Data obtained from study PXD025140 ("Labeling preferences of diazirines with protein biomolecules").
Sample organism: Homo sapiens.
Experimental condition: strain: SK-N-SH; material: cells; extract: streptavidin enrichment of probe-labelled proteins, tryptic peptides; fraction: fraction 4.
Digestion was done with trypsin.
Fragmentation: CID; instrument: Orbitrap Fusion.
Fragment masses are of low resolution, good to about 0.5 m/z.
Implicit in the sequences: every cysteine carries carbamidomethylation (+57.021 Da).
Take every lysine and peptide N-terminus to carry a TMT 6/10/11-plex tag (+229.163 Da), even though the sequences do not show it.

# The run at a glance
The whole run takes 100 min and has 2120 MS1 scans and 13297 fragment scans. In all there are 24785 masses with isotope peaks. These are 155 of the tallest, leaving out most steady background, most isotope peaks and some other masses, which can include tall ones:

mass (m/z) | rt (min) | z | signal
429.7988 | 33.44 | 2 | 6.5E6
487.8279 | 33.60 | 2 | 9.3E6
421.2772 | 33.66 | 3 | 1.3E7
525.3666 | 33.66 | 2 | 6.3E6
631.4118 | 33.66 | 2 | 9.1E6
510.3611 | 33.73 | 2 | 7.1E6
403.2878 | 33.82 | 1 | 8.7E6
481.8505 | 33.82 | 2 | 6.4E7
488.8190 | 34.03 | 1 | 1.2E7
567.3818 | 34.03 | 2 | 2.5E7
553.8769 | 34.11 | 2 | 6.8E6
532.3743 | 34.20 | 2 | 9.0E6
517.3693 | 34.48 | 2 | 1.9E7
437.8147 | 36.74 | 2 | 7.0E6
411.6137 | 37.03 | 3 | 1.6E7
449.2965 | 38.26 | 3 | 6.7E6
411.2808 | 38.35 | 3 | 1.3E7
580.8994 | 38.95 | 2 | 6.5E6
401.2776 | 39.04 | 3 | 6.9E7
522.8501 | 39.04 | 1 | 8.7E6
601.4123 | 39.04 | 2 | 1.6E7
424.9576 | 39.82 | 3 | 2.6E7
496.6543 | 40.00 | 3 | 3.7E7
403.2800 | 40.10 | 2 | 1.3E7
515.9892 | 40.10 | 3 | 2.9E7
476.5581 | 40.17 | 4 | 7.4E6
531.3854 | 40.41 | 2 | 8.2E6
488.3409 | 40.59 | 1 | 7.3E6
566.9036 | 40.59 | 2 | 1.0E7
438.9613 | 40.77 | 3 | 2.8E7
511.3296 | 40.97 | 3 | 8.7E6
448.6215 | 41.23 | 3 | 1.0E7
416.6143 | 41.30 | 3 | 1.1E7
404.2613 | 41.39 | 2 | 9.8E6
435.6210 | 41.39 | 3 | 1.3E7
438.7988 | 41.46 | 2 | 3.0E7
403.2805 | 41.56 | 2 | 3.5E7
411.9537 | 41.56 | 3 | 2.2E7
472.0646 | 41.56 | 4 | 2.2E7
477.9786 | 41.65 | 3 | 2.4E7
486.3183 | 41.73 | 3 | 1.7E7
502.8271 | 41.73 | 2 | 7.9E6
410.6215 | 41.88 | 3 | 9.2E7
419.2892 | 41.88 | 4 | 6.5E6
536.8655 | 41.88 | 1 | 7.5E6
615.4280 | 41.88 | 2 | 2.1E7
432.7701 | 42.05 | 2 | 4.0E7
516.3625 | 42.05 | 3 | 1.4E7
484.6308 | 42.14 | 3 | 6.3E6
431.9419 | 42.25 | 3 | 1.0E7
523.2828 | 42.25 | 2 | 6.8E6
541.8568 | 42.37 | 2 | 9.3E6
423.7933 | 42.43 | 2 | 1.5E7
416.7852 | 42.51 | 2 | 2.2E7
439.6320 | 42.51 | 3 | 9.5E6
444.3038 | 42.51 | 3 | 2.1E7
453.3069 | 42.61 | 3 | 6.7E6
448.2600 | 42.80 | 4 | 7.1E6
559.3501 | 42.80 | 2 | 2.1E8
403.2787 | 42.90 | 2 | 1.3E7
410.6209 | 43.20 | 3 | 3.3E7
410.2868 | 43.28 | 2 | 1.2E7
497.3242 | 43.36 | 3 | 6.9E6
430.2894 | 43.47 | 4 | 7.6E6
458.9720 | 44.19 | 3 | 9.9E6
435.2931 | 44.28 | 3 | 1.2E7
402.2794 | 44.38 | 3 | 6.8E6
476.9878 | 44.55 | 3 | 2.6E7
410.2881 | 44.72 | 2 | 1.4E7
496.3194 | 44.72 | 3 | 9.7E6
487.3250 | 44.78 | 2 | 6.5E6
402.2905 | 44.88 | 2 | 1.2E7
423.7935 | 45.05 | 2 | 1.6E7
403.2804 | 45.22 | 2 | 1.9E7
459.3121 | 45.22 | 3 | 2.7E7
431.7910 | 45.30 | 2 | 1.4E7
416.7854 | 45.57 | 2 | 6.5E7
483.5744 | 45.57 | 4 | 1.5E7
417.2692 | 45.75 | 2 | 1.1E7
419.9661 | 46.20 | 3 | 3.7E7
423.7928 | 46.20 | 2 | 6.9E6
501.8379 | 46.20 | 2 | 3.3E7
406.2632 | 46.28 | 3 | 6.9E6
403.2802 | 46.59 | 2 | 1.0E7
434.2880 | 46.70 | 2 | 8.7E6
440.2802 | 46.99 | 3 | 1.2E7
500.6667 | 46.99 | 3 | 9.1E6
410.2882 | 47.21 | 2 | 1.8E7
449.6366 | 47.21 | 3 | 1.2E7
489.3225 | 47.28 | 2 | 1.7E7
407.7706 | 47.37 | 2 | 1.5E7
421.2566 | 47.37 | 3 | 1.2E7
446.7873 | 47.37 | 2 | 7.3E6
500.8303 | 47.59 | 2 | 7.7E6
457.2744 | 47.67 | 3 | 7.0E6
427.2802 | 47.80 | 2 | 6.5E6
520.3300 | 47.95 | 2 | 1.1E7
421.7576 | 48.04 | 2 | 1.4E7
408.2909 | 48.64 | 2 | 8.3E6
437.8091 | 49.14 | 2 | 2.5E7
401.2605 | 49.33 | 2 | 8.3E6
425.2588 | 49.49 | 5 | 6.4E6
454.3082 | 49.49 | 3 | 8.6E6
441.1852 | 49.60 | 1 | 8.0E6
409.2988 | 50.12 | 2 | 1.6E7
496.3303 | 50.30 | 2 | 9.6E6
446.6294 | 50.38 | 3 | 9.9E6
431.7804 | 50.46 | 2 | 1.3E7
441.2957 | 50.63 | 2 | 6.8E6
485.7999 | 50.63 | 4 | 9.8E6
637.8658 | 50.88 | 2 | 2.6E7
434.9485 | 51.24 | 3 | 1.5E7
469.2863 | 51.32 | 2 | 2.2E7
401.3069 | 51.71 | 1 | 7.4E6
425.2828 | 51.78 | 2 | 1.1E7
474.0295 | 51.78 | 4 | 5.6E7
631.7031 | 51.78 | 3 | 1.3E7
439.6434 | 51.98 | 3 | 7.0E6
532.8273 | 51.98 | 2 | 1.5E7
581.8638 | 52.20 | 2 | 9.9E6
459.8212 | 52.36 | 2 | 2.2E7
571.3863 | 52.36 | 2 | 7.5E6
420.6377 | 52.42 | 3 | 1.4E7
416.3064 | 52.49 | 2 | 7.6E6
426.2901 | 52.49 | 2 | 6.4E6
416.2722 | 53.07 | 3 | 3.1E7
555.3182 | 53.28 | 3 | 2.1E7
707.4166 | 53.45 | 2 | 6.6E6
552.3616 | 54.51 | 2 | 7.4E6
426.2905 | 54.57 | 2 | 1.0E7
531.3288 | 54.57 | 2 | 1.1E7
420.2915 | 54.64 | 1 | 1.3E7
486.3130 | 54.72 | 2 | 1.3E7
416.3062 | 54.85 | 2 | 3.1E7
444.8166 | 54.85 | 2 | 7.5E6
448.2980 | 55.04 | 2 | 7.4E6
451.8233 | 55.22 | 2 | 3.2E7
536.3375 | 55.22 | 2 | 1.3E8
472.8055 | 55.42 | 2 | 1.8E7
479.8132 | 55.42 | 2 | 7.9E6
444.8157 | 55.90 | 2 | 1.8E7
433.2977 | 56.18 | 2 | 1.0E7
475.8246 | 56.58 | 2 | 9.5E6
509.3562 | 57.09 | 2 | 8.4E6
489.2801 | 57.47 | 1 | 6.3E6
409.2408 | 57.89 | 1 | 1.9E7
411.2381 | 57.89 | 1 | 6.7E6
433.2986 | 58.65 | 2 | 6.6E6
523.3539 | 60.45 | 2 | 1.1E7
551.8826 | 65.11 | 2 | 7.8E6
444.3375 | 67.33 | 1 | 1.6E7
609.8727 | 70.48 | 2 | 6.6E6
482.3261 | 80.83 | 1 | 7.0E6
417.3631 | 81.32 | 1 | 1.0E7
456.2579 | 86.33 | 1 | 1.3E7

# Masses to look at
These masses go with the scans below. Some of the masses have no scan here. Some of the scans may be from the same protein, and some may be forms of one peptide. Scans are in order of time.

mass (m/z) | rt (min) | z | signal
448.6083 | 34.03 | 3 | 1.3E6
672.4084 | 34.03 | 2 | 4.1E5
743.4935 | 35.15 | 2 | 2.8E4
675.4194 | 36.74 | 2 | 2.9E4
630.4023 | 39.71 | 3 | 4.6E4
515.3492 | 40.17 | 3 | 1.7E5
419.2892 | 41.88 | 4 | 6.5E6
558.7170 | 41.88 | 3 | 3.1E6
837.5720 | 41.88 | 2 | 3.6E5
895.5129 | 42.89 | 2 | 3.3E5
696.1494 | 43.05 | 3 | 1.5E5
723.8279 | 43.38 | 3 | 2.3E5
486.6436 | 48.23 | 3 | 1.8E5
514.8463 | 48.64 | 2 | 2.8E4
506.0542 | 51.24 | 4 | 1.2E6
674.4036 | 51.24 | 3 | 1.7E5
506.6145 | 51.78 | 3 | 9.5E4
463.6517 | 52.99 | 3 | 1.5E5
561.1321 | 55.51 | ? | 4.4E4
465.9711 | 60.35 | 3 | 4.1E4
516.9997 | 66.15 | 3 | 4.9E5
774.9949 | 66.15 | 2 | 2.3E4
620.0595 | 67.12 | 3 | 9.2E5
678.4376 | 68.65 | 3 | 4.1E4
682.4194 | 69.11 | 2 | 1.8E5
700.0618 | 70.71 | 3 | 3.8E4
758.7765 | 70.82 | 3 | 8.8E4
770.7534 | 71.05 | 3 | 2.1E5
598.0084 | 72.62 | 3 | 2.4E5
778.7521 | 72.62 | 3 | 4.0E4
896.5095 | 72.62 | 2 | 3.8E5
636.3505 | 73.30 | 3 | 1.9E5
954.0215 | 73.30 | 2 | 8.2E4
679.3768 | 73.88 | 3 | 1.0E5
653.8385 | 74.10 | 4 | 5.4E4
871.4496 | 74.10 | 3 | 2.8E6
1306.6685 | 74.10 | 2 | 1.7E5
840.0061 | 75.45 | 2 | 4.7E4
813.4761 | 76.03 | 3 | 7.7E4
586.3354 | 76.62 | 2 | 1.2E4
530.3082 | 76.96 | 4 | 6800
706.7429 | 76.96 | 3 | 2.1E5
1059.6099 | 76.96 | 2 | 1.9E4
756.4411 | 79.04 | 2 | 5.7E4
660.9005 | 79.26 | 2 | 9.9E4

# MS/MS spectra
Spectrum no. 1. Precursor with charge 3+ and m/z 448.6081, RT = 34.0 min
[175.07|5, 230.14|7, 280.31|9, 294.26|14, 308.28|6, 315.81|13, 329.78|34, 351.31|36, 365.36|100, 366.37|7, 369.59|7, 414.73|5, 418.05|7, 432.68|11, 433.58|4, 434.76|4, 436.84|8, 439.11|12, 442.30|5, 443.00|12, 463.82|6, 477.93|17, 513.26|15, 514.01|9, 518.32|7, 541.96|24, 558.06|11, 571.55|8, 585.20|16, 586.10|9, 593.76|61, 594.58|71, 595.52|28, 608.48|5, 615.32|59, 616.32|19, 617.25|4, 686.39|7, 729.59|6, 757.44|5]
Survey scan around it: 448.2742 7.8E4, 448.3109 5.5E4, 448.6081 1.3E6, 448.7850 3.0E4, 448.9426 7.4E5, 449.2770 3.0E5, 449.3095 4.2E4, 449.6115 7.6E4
Peaks accounted for: 175.07: y1 +R, 518.32: y6, 615.32: y7 +P, 308.28: y7^2, 686.39: y8 +A, 757.44: y9 +A, 294.26: b1^2 +K, 329.78: b2^2 +A, 729.59: b3 +A, 365.36: b3^2, 442.30: b5^2 +PG, 477.93: b6^2 +A, 513.26: b7^2 +A, 541.96: b8^2 +G, 585.20: b9^2 +S, 616.32: y7 13C
Possible sequences:
1. KAAPGAAGSR (prob. 99%)
From: Histone H1.10 (H1-10, Q92522)

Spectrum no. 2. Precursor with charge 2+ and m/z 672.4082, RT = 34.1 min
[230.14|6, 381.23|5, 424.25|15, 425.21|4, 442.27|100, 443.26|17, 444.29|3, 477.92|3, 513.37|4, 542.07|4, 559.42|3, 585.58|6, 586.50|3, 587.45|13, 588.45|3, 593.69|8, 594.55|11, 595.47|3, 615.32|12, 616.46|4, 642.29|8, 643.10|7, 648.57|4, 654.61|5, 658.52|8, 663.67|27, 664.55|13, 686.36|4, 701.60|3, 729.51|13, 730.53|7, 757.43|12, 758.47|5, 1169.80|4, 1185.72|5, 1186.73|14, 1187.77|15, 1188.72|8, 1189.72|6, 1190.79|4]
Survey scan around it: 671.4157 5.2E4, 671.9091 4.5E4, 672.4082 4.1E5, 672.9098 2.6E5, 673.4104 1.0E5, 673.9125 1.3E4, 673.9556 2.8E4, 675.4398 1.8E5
The same neutral mass as scan 1, at another charge and at about the same time. Recurring here: that scan's b3, b5^2, b6^2, b7^2, y7, y8 and y9.
Peaks accounted for: 615.32: y7, 686.36: y8 +A, 757.43: y9 +A, 587.45: b1 +K, 658.52: b2 +A, 729.51: b3 +A, 442.27: b5^2 +PG, 477.92: b6^2 +A, 513.37: b7^2 +A, 1169.80: b9 +GS, 559.42: a1, 701.60: a3, 663.67: precursor-H2O^2, 588.45: b1 13C, 616.46: y7 13C, 730.53: b3 13C, 758.47: y9 13C
Possible sequences:
1. KAAPGAAGSR (prob. 99%)
From: Histone H1.10 (H1-10, Q92522)

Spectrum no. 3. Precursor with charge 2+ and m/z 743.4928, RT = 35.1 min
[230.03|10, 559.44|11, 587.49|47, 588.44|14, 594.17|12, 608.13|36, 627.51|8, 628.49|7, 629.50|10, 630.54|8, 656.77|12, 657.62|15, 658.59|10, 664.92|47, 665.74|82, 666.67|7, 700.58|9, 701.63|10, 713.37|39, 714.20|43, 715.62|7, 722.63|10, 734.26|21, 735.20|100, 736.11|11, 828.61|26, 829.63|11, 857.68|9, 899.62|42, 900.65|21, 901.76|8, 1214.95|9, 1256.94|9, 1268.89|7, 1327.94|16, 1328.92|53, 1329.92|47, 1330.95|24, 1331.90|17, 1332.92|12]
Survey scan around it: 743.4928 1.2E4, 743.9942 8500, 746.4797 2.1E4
Peaks accounted for: 629.50: y3 +KPR, 700.58: y4 +A, 828.61: y6 +GA, 899.62: y7 +A, 587.49: b1 +K, 715.62: b3 +AG, 857.68: b5 +AA, 1214.95: b6 +K, 608.13: b6^2, 656.77: b7^2 +P, 559.44: a1, 588.44: b1 13C, 829.63: y6 13C, 900.65: y7 13C
Possible sequences:
1. KAGAAKPR (prob. 99%)
From: Histone H1.3 (H1-3, P16402)

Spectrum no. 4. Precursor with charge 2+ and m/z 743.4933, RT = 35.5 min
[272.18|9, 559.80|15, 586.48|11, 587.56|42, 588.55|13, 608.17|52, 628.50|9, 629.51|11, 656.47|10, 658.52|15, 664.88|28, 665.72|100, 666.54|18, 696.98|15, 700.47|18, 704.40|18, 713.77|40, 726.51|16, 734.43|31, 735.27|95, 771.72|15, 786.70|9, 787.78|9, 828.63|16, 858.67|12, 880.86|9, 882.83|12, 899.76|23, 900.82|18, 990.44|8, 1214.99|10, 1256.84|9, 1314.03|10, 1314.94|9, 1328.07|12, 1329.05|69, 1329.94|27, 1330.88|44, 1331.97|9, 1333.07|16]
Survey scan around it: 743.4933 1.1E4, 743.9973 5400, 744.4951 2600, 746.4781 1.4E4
Same precursor as scan 3 and at about the same time. Shared peaks include that scan's b1, b6, b6^2, y3, y4, y6 and y7.
Peaks accounted for: 272.18: y2 +PR, 629.51: y3 +K, 700.47: y4 +A, 771.72: y5 +A, 828.63: y6 +G, 899.76: y7 +A, 587.56: b1 +K, 658.52: b2 +A, 786.70: b4 +GA, 1214.99: b6 +AK, 608.17: b6^2, 734.43: precursor-H2O^2, 588.55: b1 13C
Possible sequences:
1. KAGAAKPR (prob. 99%)
From: Histone H1.3 (H1-3, P16402)

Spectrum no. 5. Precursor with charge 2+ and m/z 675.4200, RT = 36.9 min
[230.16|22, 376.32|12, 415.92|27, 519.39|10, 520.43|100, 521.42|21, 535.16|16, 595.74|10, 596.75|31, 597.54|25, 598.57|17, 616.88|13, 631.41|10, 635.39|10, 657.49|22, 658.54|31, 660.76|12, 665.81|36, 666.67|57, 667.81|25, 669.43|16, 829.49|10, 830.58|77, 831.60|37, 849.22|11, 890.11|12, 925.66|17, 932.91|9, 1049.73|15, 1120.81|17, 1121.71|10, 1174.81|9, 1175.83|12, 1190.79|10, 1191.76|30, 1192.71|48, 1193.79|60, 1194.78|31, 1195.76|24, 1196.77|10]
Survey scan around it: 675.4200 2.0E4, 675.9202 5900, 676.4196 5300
Peaks accounted for: 376.32: y1 +K, 520.43: y3 +SG, 635.39: y4 +D, 1049.73: y6 +GK, 830.58: b4, 415.92: b4^2, 666.67: precursor-H2O^2, 521.42: y3 13C, 831.60: b4 13C
Possible sequences:
1. AGKDSGK (prob. 65%)
2. KAGDGSK (prob. 25%)
The fragments do not clearly separate these candidates.
From: Histone H2A.Z (H2AZ1, P0C0S5) (or a close relative), if the peptide is right

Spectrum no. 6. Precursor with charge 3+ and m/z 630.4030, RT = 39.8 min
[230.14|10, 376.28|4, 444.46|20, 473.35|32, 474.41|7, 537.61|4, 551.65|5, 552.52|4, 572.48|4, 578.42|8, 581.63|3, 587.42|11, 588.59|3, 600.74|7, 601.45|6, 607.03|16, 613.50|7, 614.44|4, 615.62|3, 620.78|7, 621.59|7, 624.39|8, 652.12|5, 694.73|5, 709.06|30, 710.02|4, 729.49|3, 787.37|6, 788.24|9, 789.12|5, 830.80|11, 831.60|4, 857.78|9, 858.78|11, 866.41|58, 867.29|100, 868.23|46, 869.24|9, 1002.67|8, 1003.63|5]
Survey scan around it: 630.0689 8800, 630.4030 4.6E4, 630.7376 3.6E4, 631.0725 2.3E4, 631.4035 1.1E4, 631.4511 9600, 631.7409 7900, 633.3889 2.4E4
Peaks accounted for: 376.28: y1 +K, 473.35: y2 +P, 830.80: y3 +K, 444.46: y4^2 +G, 537.61: y6^2 +GE, 652.12: y9^2 +AAS, 587.42: b1 +K, 729.49: b3 +AA, 1002.67: b6 +SGE, 709.06: b8^2 +GK, 474.41: y2 13C, 588.59: b1 13C, 1003.63: b6 13C
Possible sequences:
1. KAASGEGKPK (prob. 99%)
From: Histone H1.3 (H1-3, P16402)

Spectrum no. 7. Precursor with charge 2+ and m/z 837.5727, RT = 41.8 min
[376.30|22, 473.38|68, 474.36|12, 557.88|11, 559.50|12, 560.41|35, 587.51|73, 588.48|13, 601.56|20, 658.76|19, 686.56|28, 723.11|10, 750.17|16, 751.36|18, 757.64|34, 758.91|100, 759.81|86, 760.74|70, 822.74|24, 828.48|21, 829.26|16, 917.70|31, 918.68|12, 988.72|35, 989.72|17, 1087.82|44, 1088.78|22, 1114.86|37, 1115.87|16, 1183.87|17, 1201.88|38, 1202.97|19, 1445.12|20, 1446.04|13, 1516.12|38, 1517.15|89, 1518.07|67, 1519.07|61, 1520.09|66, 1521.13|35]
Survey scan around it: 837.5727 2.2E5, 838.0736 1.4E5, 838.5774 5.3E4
Peaks accounted for: 376.30: y1 +K, 473.38: y2 +P, 560.41: y3 +S, 917.70: y4 +K, 988.72: y5 +A, 1087.82: y6 +V, 587.51: b1 +K, 686.56: b2 +V, 757.64: b3 +A, 1114.86: b4 +K, 557.88: b4^2, 1201.88: b5 +S, 601.56: b5^2, 1183.87: b5-H2O, 559.50: a1, 828.48: precursor-H2O^2, 474.36: y2 13C, 588.48: b1 13C, 918.68: y4 13C, 989.72: y5 13C, 1088.78: y6 13C, 1115.87: b4 13C, 1202.97: b5 13C
Possible sequences:
1. KVAKSPK (prob. 99%)
From: Histone H1.2 (H1-2, P16403) (or a close relative)

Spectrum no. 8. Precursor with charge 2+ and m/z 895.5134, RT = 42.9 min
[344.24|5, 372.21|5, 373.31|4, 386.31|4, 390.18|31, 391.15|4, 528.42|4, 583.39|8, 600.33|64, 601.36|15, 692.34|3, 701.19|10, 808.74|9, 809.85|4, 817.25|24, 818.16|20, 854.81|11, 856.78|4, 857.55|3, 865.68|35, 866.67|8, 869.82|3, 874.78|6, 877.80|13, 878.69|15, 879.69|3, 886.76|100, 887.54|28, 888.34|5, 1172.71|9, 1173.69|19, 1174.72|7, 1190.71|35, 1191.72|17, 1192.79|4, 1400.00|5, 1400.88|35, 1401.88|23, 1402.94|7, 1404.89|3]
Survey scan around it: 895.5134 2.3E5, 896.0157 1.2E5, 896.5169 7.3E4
Peaks accounted for: 390.18: y3 +QSR, 1190.71: y8, 1404.89: y10 +VD, 386.31: b1 +R, 600.33: b3 +VD, 1400.88: b8, 701.19: b8^2, 808.74: b10^2 +QS, 372.21: y3-H2O, 1172.71: y8-H2O, 1173.69: y8-NH3, 583.39: b3-NH3, 886.76: precursor-H2O^2, 391.15: y3 13C, 601.36: b3 13C, 1174.72: y8-NH3 13C, 1191.72: y8 13C, 1401.88: b8 13C
Possible sequences:
1. RVDQLKSDQSR (prob. 90%)
From: Keratin, type II cytoskeletal 1 (KRT1, P04264) (or a close relative), a common contaminant

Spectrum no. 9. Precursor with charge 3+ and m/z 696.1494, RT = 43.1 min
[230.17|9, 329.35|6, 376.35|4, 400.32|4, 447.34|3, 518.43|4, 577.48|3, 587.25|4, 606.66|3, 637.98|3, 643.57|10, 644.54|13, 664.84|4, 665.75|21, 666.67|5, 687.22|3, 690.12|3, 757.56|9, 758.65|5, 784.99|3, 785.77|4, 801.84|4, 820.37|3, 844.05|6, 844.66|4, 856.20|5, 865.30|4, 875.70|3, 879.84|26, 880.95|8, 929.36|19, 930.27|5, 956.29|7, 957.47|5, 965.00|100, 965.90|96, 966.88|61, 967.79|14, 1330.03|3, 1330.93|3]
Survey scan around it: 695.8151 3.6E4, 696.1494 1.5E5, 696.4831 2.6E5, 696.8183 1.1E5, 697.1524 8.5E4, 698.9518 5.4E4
Peaks accounted for: 376.35: y1 +K, 447.34: y2 +A, 518.43: y3 +A, 875.70: y4 +K, 1330.03: y6 +PK, 665.75: y6^2, 844.05: y7^2 +K, 879.84: y8^2 +A, 329.35: b1 +V, 400.32: b2 +A, 757.56: b3 +K, 606.66: b5^2 +PK, 784.99: b6^2 +K, 856.20: b8^2 +AA, 758.65: b3 13C, 1330.93: y6 13C
Possible sequences:
1. VAKPKKAAK (prob. 99%)
From: Histone H1.2 (H1-2, P16403)

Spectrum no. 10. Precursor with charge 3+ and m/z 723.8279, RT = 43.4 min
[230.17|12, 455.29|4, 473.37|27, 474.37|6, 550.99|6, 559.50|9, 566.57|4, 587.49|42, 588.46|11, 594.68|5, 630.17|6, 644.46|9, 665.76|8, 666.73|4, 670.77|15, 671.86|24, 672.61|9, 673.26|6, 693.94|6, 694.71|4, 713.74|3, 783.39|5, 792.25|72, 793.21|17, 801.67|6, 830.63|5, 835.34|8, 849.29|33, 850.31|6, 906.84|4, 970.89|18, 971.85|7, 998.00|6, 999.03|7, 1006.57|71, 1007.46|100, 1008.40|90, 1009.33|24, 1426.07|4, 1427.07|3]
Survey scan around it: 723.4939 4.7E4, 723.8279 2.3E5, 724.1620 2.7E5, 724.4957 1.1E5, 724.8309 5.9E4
Peaks accounted for: 473.37: y2 +PK, 830.63: y3 +K, 594.68: y4^2 +K, 630.17: y5^2 +A, 665.76: y6^2 +A, 693.94: y7^2 +G, 792.25: y9^2 +PV, 587.49: b1 +K, 670.77: b7^2, 849.29: b8^2 +K, 566.57: b8^3, 455.29: y2-H2O, 559.50: a1, 474.37: y2 13C, 588.46: b1 13C
Possible sequences:
1. KPVGAAKKPK (prob. 99%)
From: Histone H1.2 (H1-2, P16403)

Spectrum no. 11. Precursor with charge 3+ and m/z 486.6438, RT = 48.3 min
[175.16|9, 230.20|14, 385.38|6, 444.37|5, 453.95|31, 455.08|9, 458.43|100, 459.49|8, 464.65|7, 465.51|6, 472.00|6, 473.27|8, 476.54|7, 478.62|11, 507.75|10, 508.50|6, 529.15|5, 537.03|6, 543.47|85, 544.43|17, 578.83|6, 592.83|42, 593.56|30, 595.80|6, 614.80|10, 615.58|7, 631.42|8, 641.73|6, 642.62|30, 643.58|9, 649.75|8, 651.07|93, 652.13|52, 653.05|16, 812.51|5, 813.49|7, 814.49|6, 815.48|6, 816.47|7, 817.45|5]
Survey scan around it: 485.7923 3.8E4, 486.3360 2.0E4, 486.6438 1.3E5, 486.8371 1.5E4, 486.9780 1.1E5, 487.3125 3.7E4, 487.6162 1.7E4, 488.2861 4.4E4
Peaks accounted for: 175.16: y1 +R, 444.37: y4 +AVV, 537.03: y8^2, 458.43: b5^2, 507.75: b6^2 +V, 592.83: b8^2 +AV, 642.62: b9^2 +V, 543.47: b7^2 or y5
Possible sequences:
1. GVKGDVAVVR (prob. 98%)
From: Trifunctional enzyme subunit alpha, mitochondrial (HADHA, P40939)

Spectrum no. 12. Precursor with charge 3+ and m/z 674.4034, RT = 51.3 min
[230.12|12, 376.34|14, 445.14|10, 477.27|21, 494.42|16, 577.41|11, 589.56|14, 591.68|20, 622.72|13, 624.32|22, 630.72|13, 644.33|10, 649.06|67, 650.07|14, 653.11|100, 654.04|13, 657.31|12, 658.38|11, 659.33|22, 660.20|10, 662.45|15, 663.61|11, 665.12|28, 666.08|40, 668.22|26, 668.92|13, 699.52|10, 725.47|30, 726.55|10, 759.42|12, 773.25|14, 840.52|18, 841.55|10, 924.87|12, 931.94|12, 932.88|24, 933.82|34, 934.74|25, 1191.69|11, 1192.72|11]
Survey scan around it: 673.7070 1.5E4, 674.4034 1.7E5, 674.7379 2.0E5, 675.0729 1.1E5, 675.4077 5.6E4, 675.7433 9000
Peaks accounted for: 376.34: y1 +K, 477.27: y2 +T, 624.32: y3 +F, 725.47: y4 +T, 840.52: y5 +D, 445.14: b4^2, 494.42: b5^2 +V, 591.68: b7^2 +GH, 649.06: b8^2 +D, 699.52: b9^2 +T, 773.25: b10^2 +F, 726.55: y4 13C, 841.55: y5 13C
Possible sequences:
1. KSTLVGHDTFTK (prob. 99%)
From: Streptavidin (P22629, Streptomyces avidinii), a common contaminant

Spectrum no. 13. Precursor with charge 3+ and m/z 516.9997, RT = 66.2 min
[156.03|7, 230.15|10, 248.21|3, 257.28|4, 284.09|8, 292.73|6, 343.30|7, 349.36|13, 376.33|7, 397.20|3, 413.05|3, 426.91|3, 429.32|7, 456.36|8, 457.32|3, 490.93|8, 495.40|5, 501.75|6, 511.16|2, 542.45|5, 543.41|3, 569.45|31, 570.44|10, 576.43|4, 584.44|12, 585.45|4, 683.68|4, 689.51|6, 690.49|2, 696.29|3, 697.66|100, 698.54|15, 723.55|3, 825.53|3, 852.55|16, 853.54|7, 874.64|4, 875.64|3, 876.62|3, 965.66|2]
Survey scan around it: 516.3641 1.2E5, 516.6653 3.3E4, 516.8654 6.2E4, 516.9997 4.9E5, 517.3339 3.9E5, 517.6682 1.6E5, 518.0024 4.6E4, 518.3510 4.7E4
Peaks accounted for: 156.03: y1 +H, 257.28: y2^2 +K, 584.44: y3 +A, 292.73: y3^2, 349.36: y4^2 +L, 490.93: y7^2 +PGE, 343.30: b1 +L, 456.36: b2 +L, 569.45: b3 +L, 723.55: b5 +PG, 852.55: b6 +E, 426.91: b6^2, 965.66: b7 +L, 697.66: b9^2 +AK, 495.40: y2-H2O, 457.32: b2 13C, 570.44: b3 13C, 585.45: y3 13C, 853.54: b6 13C
Possible sequences:
1. LLLPGELAKH (prob. 99%)
From: Histone H2B type 1-L (H2BC13, Q99880) (or a close relative)

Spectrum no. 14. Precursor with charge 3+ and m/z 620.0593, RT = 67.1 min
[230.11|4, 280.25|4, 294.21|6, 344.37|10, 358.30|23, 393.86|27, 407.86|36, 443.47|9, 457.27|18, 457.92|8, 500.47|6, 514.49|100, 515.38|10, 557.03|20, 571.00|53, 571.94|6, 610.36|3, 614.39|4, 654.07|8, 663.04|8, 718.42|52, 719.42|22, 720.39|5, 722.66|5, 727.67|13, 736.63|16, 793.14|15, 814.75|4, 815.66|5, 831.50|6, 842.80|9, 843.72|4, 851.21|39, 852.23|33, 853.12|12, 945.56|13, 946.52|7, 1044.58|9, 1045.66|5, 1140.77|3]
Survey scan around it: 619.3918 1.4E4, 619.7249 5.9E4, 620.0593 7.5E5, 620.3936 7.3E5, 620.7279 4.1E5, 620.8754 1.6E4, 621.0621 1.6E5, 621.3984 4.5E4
Peaks accounted for: 718.42: y6, 831.50: y7 +I, 945.56: y8 +N, 1044.58: y9 +V, 294.21: b1^2 +K, 358.30: b2^2 +Q, 814.75: b3 +V, 407.86: b3^2, 457.27: b4^2 +V, 514.49: b5^2 +N, 1140.77: b6 +I, 571.00: b6^2, 663.04: b8^2 +PS, 736.63: b9^2 +F, 793.14: b10^2 +I, 842.80: b11^2 +V, 610.36: b7-H2O^2, 654.07: b8-H2O^2, 727.67: b9-H2O^2, 614.39: precursor-H2O^3, 719.42: y6 13C, 946.52: y8 13C, 1045.66: y9 13C
Possible sequences:
1. KQVVNIPSFIVR (prob. 99%)
From: Small ribosomal subunit protein uS4 (RPS9, P46781)

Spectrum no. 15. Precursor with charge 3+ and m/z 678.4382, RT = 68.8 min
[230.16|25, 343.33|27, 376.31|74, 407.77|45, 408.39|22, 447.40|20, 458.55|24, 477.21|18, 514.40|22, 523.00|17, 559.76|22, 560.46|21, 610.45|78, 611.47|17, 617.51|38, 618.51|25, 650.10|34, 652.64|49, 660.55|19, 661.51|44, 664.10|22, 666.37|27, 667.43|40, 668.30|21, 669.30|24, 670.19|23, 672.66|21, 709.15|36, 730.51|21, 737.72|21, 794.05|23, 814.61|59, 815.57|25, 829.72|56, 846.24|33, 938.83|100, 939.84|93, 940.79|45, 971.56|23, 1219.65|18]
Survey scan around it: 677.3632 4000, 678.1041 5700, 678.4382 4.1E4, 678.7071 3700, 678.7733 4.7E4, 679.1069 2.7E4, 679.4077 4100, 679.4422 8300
Peaks accounted for: 376.31: y1 +K, 447.40: y2 +A, 560.46: y3 +L, 617.51: y4 +G, 730.51: y5 +L, 667.43: y8^2 +VFK, 846.24: y11^2 +QTQ, 343.33: b1 +L, 652.64: b7^2, 709.15: b8^2 +L, 737.72: b9^2 +G, 794.05: b10^2 +L, 829.72: b11^2 +A, 672.66: precursor-H2O^3
Possible sequences:
1. LQTQVFKLGLAK (prob. 99%)
From: Small ribosomal subunit protein uS4 (RPS9, P46781)

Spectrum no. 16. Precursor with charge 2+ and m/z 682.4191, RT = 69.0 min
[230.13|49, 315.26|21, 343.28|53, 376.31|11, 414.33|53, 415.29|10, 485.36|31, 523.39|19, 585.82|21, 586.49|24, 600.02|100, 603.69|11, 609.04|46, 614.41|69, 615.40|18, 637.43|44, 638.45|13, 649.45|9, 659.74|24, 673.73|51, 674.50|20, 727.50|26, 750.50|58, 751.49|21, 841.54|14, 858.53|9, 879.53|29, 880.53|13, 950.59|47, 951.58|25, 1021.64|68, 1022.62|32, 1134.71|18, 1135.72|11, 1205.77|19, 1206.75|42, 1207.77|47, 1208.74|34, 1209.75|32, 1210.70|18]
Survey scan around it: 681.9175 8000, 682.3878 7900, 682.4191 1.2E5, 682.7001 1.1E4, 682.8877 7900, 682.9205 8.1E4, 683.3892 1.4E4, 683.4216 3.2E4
Peaks accounted for: 523.39: y2 +KF, 637.43: y3 +N, 750.50: y4 +L, 879.53: y5 +E, 950.59: y6 +A, 1021.64: y7 +A, 343.28: b1 +L, 414.33: b2 +A, 485.36: b3 +A, 614.41: b4 +E, 727.50: b5 +L, 841.54: b6 +N, 600.02: b7^2 +K, 315.26: a1, 673.73: precursor-H2O^2, 415.29: b2 13C, 615.40: b4 13C, 638.45: y3 13C, 751.49: y4 13C, 880.53: y5 13C, 951.58: y6 13C, 1022.62: y7 13C
Possible sequences:
1. LAAELNKF (prob. 99%)
From: Propionyl-CoA carboxylase alpha chain, mitochondrial (PCCA, P05165)

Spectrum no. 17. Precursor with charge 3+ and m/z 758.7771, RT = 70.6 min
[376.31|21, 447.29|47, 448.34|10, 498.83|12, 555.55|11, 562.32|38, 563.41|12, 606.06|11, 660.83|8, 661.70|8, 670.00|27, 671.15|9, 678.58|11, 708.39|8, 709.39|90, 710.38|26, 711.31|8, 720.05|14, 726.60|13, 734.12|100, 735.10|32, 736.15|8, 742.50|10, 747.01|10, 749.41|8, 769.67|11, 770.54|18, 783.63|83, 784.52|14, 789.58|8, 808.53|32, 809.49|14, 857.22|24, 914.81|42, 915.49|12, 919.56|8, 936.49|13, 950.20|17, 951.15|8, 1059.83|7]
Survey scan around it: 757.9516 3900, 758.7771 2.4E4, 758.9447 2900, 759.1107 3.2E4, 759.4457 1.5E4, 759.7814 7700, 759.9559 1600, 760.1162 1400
Peaks accounted for: 376.31: y1 +K, 447.29: y2 +A, 562.32: y3 +D, 709.39: y4 +F, 808.53: y5 +V, 936.49: y6 +Q, 770.54: b5, 498.83: b7^2 +PE, 555.55: b8^2 +L, 606.06: b9^2 +T, 670.00: b10^2 +Q, 734.12: b11^2 +Q, 783.63: b12^2 +V, 857.22: b13^2 +F, 914.81: b14^2 +D, 950.20: b15^2 +A, 919.56: y6-NH3, 660.83: b10-H2O^2, 742.50: a5, 448.34: y2 13C, 563.41: y3 13C, 710.38: y4 13C, 809.49: y5 13C
Possible sequences:
1. RALTVPELTQQVFDAK (prob. 99%)
From: Tubulin beta chain (TUBB, P07437)

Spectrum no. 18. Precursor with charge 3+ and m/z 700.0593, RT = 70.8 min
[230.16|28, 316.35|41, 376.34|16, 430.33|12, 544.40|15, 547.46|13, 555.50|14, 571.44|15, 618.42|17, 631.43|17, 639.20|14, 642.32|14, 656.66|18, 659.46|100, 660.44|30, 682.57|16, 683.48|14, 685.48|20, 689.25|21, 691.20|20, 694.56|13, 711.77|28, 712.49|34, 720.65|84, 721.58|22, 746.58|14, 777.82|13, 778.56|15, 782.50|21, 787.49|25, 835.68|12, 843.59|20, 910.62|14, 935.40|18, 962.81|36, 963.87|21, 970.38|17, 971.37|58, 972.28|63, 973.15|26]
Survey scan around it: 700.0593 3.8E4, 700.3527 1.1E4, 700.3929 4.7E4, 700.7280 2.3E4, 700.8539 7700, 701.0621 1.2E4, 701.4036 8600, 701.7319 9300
Peaks accounted for: 631.43: y3 +KVR, 316.35: y3^2, 746.58: y4 +D, 656.66: y9^2, 720.65: y10^2 +Q, 430.33: b2 +SL, 544.40: b3 +N, 659.46: b4 +N[Deamidated], 787.49: b5 +Q, 962.81: b13^2, 642.32: b4-NH3, 660.44: b4 13C
Possible sequences:
1. SLNN[Deamidated]QFASFIDKVR (prob. 95%)
From: Keratin, type II cytoskeletal 1 (KRT1, P04264) (or a close relative), a common contaminant

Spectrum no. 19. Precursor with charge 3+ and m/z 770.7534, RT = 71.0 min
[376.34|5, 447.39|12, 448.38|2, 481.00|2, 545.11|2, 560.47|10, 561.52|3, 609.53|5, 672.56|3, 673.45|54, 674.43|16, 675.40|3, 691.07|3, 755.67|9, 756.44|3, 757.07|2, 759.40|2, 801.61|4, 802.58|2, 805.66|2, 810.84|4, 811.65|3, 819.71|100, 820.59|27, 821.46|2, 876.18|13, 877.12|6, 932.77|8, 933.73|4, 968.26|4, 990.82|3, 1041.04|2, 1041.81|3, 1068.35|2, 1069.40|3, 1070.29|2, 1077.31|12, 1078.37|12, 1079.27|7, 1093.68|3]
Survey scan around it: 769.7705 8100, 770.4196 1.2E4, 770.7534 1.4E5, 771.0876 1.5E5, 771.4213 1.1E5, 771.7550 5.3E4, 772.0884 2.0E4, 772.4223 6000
Peaks accounted for: 376.34: y1 +K, 447.39: y2 +A, 560.47: y3 +I, 801.61: y5 +QL, 1093.68: y7 +YE, 990.82: y14^2, 609.53: b8^2, 691.07: b9^2 +Y, 755.67: b10^2 +E, 876.18: b12^2 +QL, 932.77: b13^2 +I, 968.26: b14^2 +A, 673.45: b4 or y4, 819.71: y11^2 or b11^2, 448.38: y2 13C, 561.52: y3 13C, 802.58: y5 13C
Possible sequences:
1. TLNDMRQEYEQLIAK (prob. 99%)
From: Keratin, type I cytoskeletal 9 (KRT9, P35527) (or a close relative), a common contaminant

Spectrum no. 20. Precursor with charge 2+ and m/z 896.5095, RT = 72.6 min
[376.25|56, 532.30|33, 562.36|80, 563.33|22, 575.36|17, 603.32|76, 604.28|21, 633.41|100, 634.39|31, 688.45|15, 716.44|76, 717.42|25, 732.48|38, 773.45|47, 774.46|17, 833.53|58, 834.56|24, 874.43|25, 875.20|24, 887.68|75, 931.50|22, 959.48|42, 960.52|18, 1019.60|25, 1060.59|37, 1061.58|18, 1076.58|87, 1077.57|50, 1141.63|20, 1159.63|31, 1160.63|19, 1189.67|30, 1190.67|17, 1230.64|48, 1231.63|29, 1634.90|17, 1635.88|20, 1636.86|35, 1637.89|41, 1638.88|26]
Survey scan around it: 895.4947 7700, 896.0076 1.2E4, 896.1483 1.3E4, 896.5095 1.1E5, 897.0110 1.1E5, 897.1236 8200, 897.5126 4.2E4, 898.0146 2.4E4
Peaks accounted for: 376.25: y1 +K, 562.36: y2 +W, 633.41: y3 +A, 732.48: y4 +V, 833.53: y5 +T, 1019.60: y6 +W, 1076.58: y7 +G, 1189.67: y8 +L, 532.30: b4, 603.32: b5 +A, 716.44: b6 +L, 773.45: b7 +G, 959.48: b8 +W, 1060.59: b9 +T, 1159.63: b10 +V, 1230.64: b11 +A, 1141.63: b10-H2O, 575.36: a5, 688.45: a6, 931.50: a8, 887.68: precursor-H2O^2, 563.33: y2 13C, 604.28: b5 13C, 634.39: y3 13C, 717.42: b6 13C, 774.46: b7 13C, 834.56: y5 13C, 960.52: b8 13C, 1061.58: b9 13C, 1077.57: y7 13C, 1160.63: b10 13C, 1190.67: y8 13C, 1231.63: b11 13C
Possible sequences:
1. GSGTALGWTVAWK (prob. 99%)
From: Streptavidin (P22629, Streptomyces avidinii), a common contaminant

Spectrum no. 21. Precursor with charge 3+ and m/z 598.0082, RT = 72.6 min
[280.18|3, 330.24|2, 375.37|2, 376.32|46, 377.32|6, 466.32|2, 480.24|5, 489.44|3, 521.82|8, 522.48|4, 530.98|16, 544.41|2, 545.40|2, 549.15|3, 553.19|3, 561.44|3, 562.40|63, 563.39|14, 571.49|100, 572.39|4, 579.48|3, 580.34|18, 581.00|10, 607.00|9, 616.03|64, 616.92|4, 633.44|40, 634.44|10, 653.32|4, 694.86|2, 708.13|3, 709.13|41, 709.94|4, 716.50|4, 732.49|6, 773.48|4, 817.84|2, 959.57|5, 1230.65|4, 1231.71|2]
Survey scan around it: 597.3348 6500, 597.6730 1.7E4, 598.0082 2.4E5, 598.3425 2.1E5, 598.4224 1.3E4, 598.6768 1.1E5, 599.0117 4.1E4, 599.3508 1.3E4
Same neutral mass as scan 20, at another charge and at about the same time. The peaks in common include scan 20's b6, b7, b8, b11, y1, y2, y3 and y4.
Peaks accounted for: 376.32: y1 +K, 562.40: y2 +W, 633.44: y3 +A, 732.49: y4 +V, 716.50: b6, 773.48: b7 +G, 959.57: b8 +W, 480.24: b8^2, 530.98: b9^2 +T, 580.34: b10^2 +V, 1230.65: b11 +A, 616.03: b11^2, 709.13: b12^2 +W, 544.41: y2-H2O, 545.40: y2-NH3, 521.82: b9-H2O^2, 571.49: b10-H2O^2, 607.00: b11-H2O^2, 377.32: y1 13C, 563.39: y2 13C, 634.44: y3 13C, 1231.71: b11 13C
Possible sequences:
1. GSGTALGWTVAWK (prob. 99%)
From: Streptavidin (P22629, Streptomyces avidinii), a common contaminant

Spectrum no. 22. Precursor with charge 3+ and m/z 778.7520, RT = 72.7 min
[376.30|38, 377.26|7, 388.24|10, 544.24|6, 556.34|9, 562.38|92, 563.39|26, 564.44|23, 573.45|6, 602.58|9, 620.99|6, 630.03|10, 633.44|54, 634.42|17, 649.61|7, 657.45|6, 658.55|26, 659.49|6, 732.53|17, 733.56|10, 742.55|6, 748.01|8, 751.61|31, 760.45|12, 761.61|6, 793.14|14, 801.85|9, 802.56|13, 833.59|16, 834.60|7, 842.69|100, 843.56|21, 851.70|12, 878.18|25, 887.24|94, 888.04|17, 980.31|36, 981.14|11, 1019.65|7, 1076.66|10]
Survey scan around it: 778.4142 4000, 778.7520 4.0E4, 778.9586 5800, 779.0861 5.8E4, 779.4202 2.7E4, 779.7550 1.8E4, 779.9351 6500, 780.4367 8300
Compared with scan 20, the neutral mass is about 542.23 Da heavier. The two peak together, so the shorter may have broken off the longer in the ion source. Shared peaks include scan 20's y1, y2, y3, y4, y5, y6 and y7.
Peaks accounted for: 376.30: y1 +K, 562.38: y2 +W, 633.44: y3 +A, 732.53: y4 +V, 833.59: y5 +T, 1019.65: y6 +W, 1076.66: y7 +G, 388.24: b2 +SA, 556.34: b4 +PA, 657.45: b5 +T, 573.45: b11^2, 630.03: b12^2 +L, 658.55: b13^2 +G, 751.61: b14^2 +W, 801.85: b15^2 +T, 851.70: b16^2 +V, 887.24: b17^2 +A, 980.31: b18^2 +W, 620.99: b12-H2O^2, 649.61: b13-H2O^2, 742.55: b14-H2O^2, 793.14: b15-H2O^2, 842.69: b16-H2O^2, 878.18: b17-H2O^2, 377.26: y1 13C, 563.39: y2 13C, 634.42: y3 13C, 733.56: y4 13C, 834.60: y5 13C
Possible sequences:
1. SAPATDGSGTALGWTVAWK (prob. 99%)
From: Streptavidin (P22629, Streptomyces avidinii), a common contaminant

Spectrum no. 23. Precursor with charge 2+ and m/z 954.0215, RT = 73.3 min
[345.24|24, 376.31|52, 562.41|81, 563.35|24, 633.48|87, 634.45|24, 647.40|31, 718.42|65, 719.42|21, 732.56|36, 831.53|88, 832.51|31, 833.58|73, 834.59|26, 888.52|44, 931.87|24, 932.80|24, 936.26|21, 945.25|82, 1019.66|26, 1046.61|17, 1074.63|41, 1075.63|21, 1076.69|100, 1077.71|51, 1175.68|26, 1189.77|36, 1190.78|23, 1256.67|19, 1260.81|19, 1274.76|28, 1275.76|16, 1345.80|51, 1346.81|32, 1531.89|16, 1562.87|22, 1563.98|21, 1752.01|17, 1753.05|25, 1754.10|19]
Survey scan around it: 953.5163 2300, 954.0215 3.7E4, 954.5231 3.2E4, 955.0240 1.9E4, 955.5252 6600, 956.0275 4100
Against scan 20, this peptide measures about 115.02 Da heavier. Shared peaks include scan 20's y1, y2, y3, y4, y5, y6, y7 and y8. Shifted by that mass: scan 20's b4 to 647.40 (b5 here), b5 to 718.42 (b6 here), b6 to 831.53 (b7 here), b7 to 888.52 (b8 here), b8 to 1074.63 (b9 here).
Peaks accounted for: 376.31: y1 +K, 562.41: y2 +W, 633.48: y3 +A, 732.56: y4 +V, 833.58: y5 +T, 1019.66: y6 +W, 1076.69: y7 +G, 1189.77: y8 +L, 1260.81: y9 +A, 1562.87: y13, 345.24: b1 +D, 647.40: b5, 718.42: b6 +A, 831.53: b7 +L, 888.52: b8 +G, 1074.63: b9 +W, 1175.68: b10 +T, 1274.76: b11 +V, 1345.80: b12 +A, 1531.89: b13 +W, 1256.67: b11-H2O, 1046.61: a9, 945.25: precursor-H2O^2, 563.35: y2 13C, 634.45: y3 13C, 719.42: b6 13C, 832.51: b7 13C, 834.59: y5 13C, 1075.63: b9 13C, 1077.71: y7 13C, 1190.78: y8 13C, 1275.76: b11 13C, 1346.81: b12 13C, 1563.98: y13 13C
Possible sequences:
1. DGSGTALGWTVAWK (prob. 99%)
From: Streptavidin (P22629, Streptomyces avidinii), a common contaminant

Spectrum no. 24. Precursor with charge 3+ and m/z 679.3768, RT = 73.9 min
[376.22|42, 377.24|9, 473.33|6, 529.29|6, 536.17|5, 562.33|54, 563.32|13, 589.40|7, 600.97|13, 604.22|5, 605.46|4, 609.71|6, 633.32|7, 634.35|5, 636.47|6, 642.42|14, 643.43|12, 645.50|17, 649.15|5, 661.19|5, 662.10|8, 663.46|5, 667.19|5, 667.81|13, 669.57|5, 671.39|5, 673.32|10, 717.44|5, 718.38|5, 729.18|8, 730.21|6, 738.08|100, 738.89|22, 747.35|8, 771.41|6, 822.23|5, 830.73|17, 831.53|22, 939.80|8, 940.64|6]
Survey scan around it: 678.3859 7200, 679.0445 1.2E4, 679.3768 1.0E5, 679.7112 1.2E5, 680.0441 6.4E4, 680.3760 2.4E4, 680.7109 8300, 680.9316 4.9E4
Peaks accounted for: 376.22: y1 +K, 562.33: y2 +W, 633.32: y3 +A, 747.35: y4 +N, 529.29: b2 +WL, 642.42: b3 +L, 645.50: b10^2, 738.08: b12^2 +NA, 830.73: b13^2 +W, 600.97: b9-H2O^2, 673.32: precursor-H2O^3, 377.24: y1 13C, 563.32: y2 13C
Possible sequences:
1. WLLTSGTTEANAWK (prob. 99%)
From: Streptavidin (P22629, Streptomyces avidinii), a common contaminant

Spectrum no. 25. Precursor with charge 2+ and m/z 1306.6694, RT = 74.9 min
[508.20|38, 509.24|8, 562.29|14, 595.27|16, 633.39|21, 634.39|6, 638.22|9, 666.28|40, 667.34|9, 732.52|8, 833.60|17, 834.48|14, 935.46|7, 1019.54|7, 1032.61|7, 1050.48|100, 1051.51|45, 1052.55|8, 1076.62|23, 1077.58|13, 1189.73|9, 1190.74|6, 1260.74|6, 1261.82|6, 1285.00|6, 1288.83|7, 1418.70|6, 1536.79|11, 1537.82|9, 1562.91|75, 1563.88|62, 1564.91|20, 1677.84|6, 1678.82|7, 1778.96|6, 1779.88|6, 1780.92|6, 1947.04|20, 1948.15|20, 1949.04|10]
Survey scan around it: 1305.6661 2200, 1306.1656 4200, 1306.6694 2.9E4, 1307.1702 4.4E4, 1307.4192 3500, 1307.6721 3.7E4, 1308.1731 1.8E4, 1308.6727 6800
Compared with scan 22, this peptide measures about 278.09 Da heavier. The peaks in common include that scan's y2, y3, y4, y5, y6 and y7. Moved by the same mass: that scan's b2 to 666.28 (b4 here), b4 to 834.48 (b6 here), b5 to 935.46 (b7 here).
Peaks accounted for: 562.29: y2 +WK, 633.39: y3 +A, 732.52: y4 +V, 833.60: y5 +T, 1019.54: y6 +W, 1076.62: y7 +G, 1189.73: y8 +L, 1260.74: y9 +A, 1418.70: y11 +GT, 1562.91: y13 +GS, 1677.84: y14 +D, 1778.96: y15 +T, 1947.04: y17 +PA, 508.20: b2 +YD, 595.27: b3 +S, 666.28: b4 +A, 834.48: b6 +PA, 935.46: b7 +T, 1050.48: b8 +D, 1536.79: b14, 1779.88: b16 +GW, 1032.61: b8-H2O, 638.22: a4, 509.24: b2 13C, 634.39: y3 13C, 667.34: b4 13C, 1051.51: b8 13C, 1077.58: y7 13C, 1190.74: y8 13C, 1261.82: y9 13C, 1537.82: b14 13C, 1563.88: y13 13C, 1678.82: y14 13C, 1780.92: b16 13C, 1948.15: y17 13C
Possible sequences:
1. YDSAPATDGSGTALGWTVAWK (prob. 99%)
From: Streptavidin (P22629, Streptomyces avidinii), a common contaminant

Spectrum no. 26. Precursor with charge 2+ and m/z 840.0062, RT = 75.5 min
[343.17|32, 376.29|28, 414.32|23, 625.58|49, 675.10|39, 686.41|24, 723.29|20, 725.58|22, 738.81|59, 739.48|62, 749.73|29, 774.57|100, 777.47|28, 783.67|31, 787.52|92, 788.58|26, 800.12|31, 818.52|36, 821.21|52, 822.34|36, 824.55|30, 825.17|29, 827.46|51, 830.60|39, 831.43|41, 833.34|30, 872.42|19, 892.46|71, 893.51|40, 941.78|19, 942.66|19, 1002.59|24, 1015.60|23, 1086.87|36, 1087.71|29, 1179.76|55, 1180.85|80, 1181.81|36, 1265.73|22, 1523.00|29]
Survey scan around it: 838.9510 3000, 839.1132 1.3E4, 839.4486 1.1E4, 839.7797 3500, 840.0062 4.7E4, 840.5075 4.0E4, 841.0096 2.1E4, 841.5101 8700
Peaks accounted for: 787.52: y5, 1015.60: y7 +LD, 1265.73: y9 +SY, 343.17: b1 +L, 414.32: b2 +A, 777.47: b5 +SYL, 892.46: b6 +D, 625.58: b7^2 +K, 675.10: b8^2 +V, 774.57: b10^2 +QA, 830.60: precursor-H2O^2, 788.58: y5 13C, 893.51: b6 13C
Possible sequences:
1. LASYLDKVQAL (prob. 99%)
From: Keratin, type I cytoskeletal 9 (KRT9, P35527) (or a close relative), a common contaminant

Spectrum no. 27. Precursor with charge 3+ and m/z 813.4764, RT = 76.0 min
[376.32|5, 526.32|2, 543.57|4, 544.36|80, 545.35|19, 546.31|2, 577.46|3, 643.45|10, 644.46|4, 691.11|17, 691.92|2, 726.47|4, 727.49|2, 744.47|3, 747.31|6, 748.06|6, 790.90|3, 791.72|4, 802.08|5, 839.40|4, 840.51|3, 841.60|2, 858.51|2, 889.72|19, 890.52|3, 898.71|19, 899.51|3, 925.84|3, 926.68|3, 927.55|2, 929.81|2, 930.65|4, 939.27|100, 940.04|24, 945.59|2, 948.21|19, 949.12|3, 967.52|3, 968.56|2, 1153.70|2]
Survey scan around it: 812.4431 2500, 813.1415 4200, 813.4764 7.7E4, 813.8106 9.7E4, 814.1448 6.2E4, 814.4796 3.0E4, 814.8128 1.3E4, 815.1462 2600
Peaks accounted for: 376.32: y1 +K, 544.36: y3 +PA, 643.45: y4 +V, 744.47: y5 +T, 858.51: y6 +N, 945.59: y7 +S, 967.52: b7, 1153.70: b8 +W, 691.11: b10^2 +QV, 790.90: b12^2 +LS, 898.71: b14^2 +NT, 948.21: b15^2 +V, 526.32: y3-H2O, 889.72: b14-H2O^2, 939.27: b15-H2O^2, 545.35: y3 13C, 644.46: y4 13C, 968.56: b7 13C
Possible sequences:
1. SPAQILQWQVLSNTVPAK (prob. 99%)
From: Kappa-casein (CSN3, P02668, Bos taurus), a common contaminant

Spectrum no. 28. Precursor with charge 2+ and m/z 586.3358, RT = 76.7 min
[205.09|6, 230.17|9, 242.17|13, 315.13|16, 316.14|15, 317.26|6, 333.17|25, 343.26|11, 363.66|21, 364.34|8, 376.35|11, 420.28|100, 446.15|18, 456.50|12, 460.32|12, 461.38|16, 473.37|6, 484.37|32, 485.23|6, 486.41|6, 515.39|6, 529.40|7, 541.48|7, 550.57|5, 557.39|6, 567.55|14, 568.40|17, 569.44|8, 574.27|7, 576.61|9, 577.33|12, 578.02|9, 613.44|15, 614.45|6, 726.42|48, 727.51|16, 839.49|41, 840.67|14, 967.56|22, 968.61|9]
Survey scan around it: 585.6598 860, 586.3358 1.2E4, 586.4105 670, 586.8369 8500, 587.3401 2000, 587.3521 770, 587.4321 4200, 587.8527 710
Peaks accounted for: 205.09: y1 +W, 333.17: y2 +Q, 446.15: y3 +L, 485.23: b3 +SPA, 613.44: b4 +Q, 726.42: b5 +I, 839.49: b6 +L, 967.56: b7 +Q, 315.13: y2-H2O, 577.33: precursor-H2O^2, 614.45: b4 13C, 727.51: b5 13C, 840.67: b6 13C, 968.61: b7 13C
Possible sequences:
1. SPAQILQW (prob. 99%)
From: Kappa-casein (CSN3, P02668, Bos taurus), a common contaminant

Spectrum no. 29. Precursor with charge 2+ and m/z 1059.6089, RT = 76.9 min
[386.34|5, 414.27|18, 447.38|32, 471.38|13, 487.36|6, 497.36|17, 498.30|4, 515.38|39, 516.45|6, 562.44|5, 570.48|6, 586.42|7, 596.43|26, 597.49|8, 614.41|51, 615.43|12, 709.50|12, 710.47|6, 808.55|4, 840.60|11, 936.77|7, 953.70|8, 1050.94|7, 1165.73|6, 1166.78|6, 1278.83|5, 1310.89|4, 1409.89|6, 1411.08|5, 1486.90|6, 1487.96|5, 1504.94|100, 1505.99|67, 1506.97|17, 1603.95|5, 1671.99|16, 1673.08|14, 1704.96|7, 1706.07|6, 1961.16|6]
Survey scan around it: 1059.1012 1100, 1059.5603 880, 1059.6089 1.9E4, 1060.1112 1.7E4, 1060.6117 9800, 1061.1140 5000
Compared with scan 17, this peptide measures about 156.11 Da lighter. Recurring here: scan 17's y2, y3, y4 and y5. Shifted by that mass: scan 17's b5 to 614.41 (b4 here).
Peaks accounted for: 447.38: y2 +AK, 562.44: y3 +D, 709.50: y4 +F, 808.55: y5 +V, 1278.83: y9, 1504.94: y11 +PE, 1603.95: y12 +V, 1704.96: y13 +T, 414.27: b2 +AL, 515.38: b3 +T, 614.41: b4 +V, 840.60: b6 +PE, 953.70: b7 +L, 1310.89: b10 +TQQ, 1409.89: b11 +V, 1671.99: b13 +FD, 1486.90: y11-H2O, 497.36: b3-H2O, 596.43: b4-H2O, 386.34: a2, 487.36: a3, 586.42: a4, 498.30: b3-H2O 13C, 516.45: b3 13C, 615.43: b4 13C, 710.47: y4 13C, 1411.08: b11 13C, 1505.99: y11 13C, 1673.08: b13 13C, 1706.07: y13 13C
Possible sequences:
1. ALTVPELTQQVFDAK (prob. 99%)
From: Tubulin beta chain (TUBB, P07437)

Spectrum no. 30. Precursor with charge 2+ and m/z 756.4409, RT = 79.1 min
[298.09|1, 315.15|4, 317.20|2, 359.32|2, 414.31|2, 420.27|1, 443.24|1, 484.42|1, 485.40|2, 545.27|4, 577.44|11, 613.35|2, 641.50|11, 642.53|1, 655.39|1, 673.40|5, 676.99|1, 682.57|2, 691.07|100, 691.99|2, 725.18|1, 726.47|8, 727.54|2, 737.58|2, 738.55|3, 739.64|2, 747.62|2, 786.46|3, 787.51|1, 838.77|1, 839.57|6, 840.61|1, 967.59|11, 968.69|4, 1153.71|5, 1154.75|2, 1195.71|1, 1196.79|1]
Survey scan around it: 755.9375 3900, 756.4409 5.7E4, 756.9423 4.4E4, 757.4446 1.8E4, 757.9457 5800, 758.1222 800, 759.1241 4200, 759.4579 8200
Relative to scan 28, this peptide measures about 340.21 Da heavier. Recurring here: that scan's b5, b6 and b7. Moved by the same mass: scan 28's y1 to 545.27 (y4 here), y2 to 673.40 (y5 here), y3 to 786.46 (y6 here).
Peaks accounted for: 545.27: y4, 673.40: y5 +Q, 786.46: y6 +L, 726.47: b5, 839.57: b6 +L, 967.59: b7 +Q, 1153.71: b8 +W, 727.54: b5 13C, 787.51: y6 13C, 840.61: b6 13C, 968.69: b7 13C, 1154.75: b8 13C
Possible sequences:
1. SPAQILQWQVL (prob. 99%)
From: Kappa-casein (CSN3, P02668, Bos taurus), a common contaminant

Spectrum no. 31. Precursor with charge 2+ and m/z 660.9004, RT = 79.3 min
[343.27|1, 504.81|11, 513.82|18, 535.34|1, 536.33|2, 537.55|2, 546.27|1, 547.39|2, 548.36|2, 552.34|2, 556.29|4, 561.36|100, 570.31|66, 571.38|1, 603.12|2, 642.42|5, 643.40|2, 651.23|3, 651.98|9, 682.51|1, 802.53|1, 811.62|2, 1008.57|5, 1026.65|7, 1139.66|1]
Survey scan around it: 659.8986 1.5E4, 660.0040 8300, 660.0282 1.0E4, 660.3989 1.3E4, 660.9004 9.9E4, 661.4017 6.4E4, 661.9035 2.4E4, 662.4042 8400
Peaks accounted for: 343.27: b1 +L, 682.51: b4 +IIL, 811.62: b5 +E, 1026.65: b7 +NT, 1008.57: b7-H2O, 651.98: precursor-H2O^2
Possible sequences:
1. LIILENTIY (prob. 90%)
From: Methylcrotonoyl-CoA carboxylase subunit alpha, mitochondrial (MCCC1, Q96RQ3)

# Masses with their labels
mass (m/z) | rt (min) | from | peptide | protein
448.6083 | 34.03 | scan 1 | KAAPGAAGSR | H1-10
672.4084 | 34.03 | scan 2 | KAAPGAAGSR | H1-10
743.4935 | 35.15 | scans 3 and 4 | KAGAAKPR | H1-3
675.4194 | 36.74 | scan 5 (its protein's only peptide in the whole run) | AGKDSGK (uncertain) | H2AZ1 (or a close relative), if the peptide is right (rests on one peptide)
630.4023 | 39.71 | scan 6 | KAASGEGKPK | H1-3
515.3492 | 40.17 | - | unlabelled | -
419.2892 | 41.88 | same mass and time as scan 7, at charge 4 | KVAKSPK | H1-2 (or a close relative)
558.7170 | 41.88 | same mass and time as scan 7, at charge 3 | KVAKSPK | H1-2 (or a close relative)
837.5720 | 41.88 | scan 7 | KVAKSPK | H1-2 (or a close relative)
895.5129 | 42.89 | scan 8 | RVDQLKSDQSR | KRT1 (or a close relative), a contaminant
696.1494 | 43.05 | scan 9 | VAKPKKAAK | H1-2
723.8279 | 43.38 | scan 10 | KPVGAAKKPK | H1-2
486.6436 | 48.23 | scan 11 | GVKGDVAVVR | HADHA
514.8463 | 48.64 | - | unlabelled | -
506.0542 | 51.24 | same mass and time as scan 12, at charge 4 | KSTLVGHDTFTK | Streptavidin (P22629) of Streptomyces avidinii, a contaminant
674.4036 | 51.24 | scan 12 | KSTLVGHDTFTK | Streptavidin (P22629) of Streptomyces avidinii, a contaminant
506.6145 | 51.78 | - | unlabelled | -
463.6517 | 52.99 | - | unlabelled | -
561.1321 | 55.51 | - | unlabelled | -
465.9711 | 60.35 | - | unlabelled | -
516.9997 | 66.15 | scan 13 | LLLPGELAKH | H2BC13 (or a close relative)
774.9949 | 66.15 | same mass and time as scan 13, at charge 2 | LLLPGELAKH | H2BC13 (or a close relative)
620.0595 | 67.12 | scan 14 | KQVVNIPSFIVR | RPS9
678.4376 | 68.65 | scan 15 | LQTQVFKLGLAK | RPS9
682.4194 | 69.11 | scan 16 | LAAELNKF | PCCA
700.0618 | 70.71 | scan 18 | SLNN[Deamidated]QFASFIDKVR | KRT1 (or a close relative), a contaminant
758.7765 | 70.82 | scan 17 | RALTVPELTQQVFDAK | TUBB
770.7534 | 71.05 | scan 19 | TLNDMRQEYEQLIAK | KRT9 (or a close relative), a contaminant
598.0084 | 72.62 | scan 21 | GSGTALGWTVAWK | Streptavidin (P22629) of Streptomyces avidinii, a contaminant
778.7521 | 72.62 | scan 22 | SAPATDGSGTALGWTVAWK | Streptavidin (P22629) of Streptomyces avidinii, a contaminant
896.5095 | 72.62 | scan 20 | GSGTALGWTVAWK | Streptavidin (P22629) of Streptomyces avidinii, a contaminant
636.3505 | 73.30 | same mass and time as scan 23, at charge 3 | DGSGTALGWTVAWK | Streptavidin (P22629) of Streptomyces avidinii, a contaminant
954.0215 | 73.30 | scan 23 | DGSGTALGWTVAWK | Streptavidin (P22629) of Streptomyces avidinii, a contaminant
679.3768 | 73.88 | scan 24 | WLLTSGTTEANAWK | Streptavidin (P22629) of Streptomyces avidinii, a contaminant
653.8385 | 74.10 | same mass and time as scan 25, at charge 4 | YDSAPATDGSGTALGWTVAWK | Streptavidin (P22629) of Streptomyces avidinii, a contaminant
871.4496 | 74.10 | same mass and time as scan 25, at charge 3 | YDSAPATDGSGTALGWTVAWK | Streptavidin (P22629) of Streptomyces avidinii, a contaminant
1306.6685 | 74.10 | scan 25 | YDSAPATDGSGTALGWTVAWK | Streptavidin (P22629) of Streptomyces avidinii, a contaminant
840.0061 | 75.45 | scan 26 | LASYLDKVQAL | KRT9 (or a close relative), a contaminant
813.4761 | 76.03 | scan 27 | SPAQILQWQVLSNTVPAK | CSN3 of Bos taurus, a contaminant
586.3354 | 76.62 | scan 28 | SPAQILQW | CSN3 of Bos taurus, a contaminant
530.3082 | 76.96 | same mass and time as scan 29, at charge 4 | ALTVPELTQQVFDAK | TUBB
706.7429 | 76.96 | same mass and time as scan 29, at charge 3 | ALTVPELTQQVFDAK | TUBB
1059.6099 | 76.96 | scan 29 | ALTVPELTQQVFDAK | TUBB
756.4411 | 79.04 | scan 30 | SPAQILQWQVL | CSN3 of Bos taurus, a contaminant
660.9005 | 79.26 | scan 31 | LIILENTIY | MCCC1

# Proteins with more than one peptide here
- Scans 3, 4 and 6: 2 peptides of Histone H1.3 (H1-3, P16402). These scans cover residues 111-120 and 123-130 of its 221 residues.
- Scans 7, 9 and 10: 3 peptides of Histone H1.2 (H1-2, P16403). These scans cover residues 130-139, 169-175 and 179-187 of its 213 residues. 1 of the peptides could also come from a close relative.
- Scans 8 and 18: 2 peptides of Keratin, type II cytoskeletal 1 (KRT1, P04264), a common contaminant. These scans cover residues 186-199 and 241-251 of its 644 residues.
- Scans 12, 20, 21, 22, 23, 24 and 25: 6 peptides of Streptavidin (P22629, Streptomyces avidinii), a common contaminant. These scans cover residues 84-104 and 132-156 of its 183 residues.
- Scans 14 and 15: 2 peptides of Small ribosomal subunit protein uS4 (RPS9, P46781). These scans cover residues 110-121 and 139-150 of its 194 residues.
- Scans 17 and 29: 2 peptides of Tubulin beta chain (TUBB, P07437). These scans cover residues 282-297 of its 444 residues.
- Scans 19 and 26: 2 peptides of Keratin, type I cytoskeletal 9 (KRT9, P35527), a common contaminant. These scans cover residues 164-174 and 322-336 of its 623 residues.
- Scans 27, 28 and 30: 3 peptides of Kappa-casein (CSN3, P02668, Bos taurus), a common contaminant. These scans cover residues 90-107 of its 190 residues.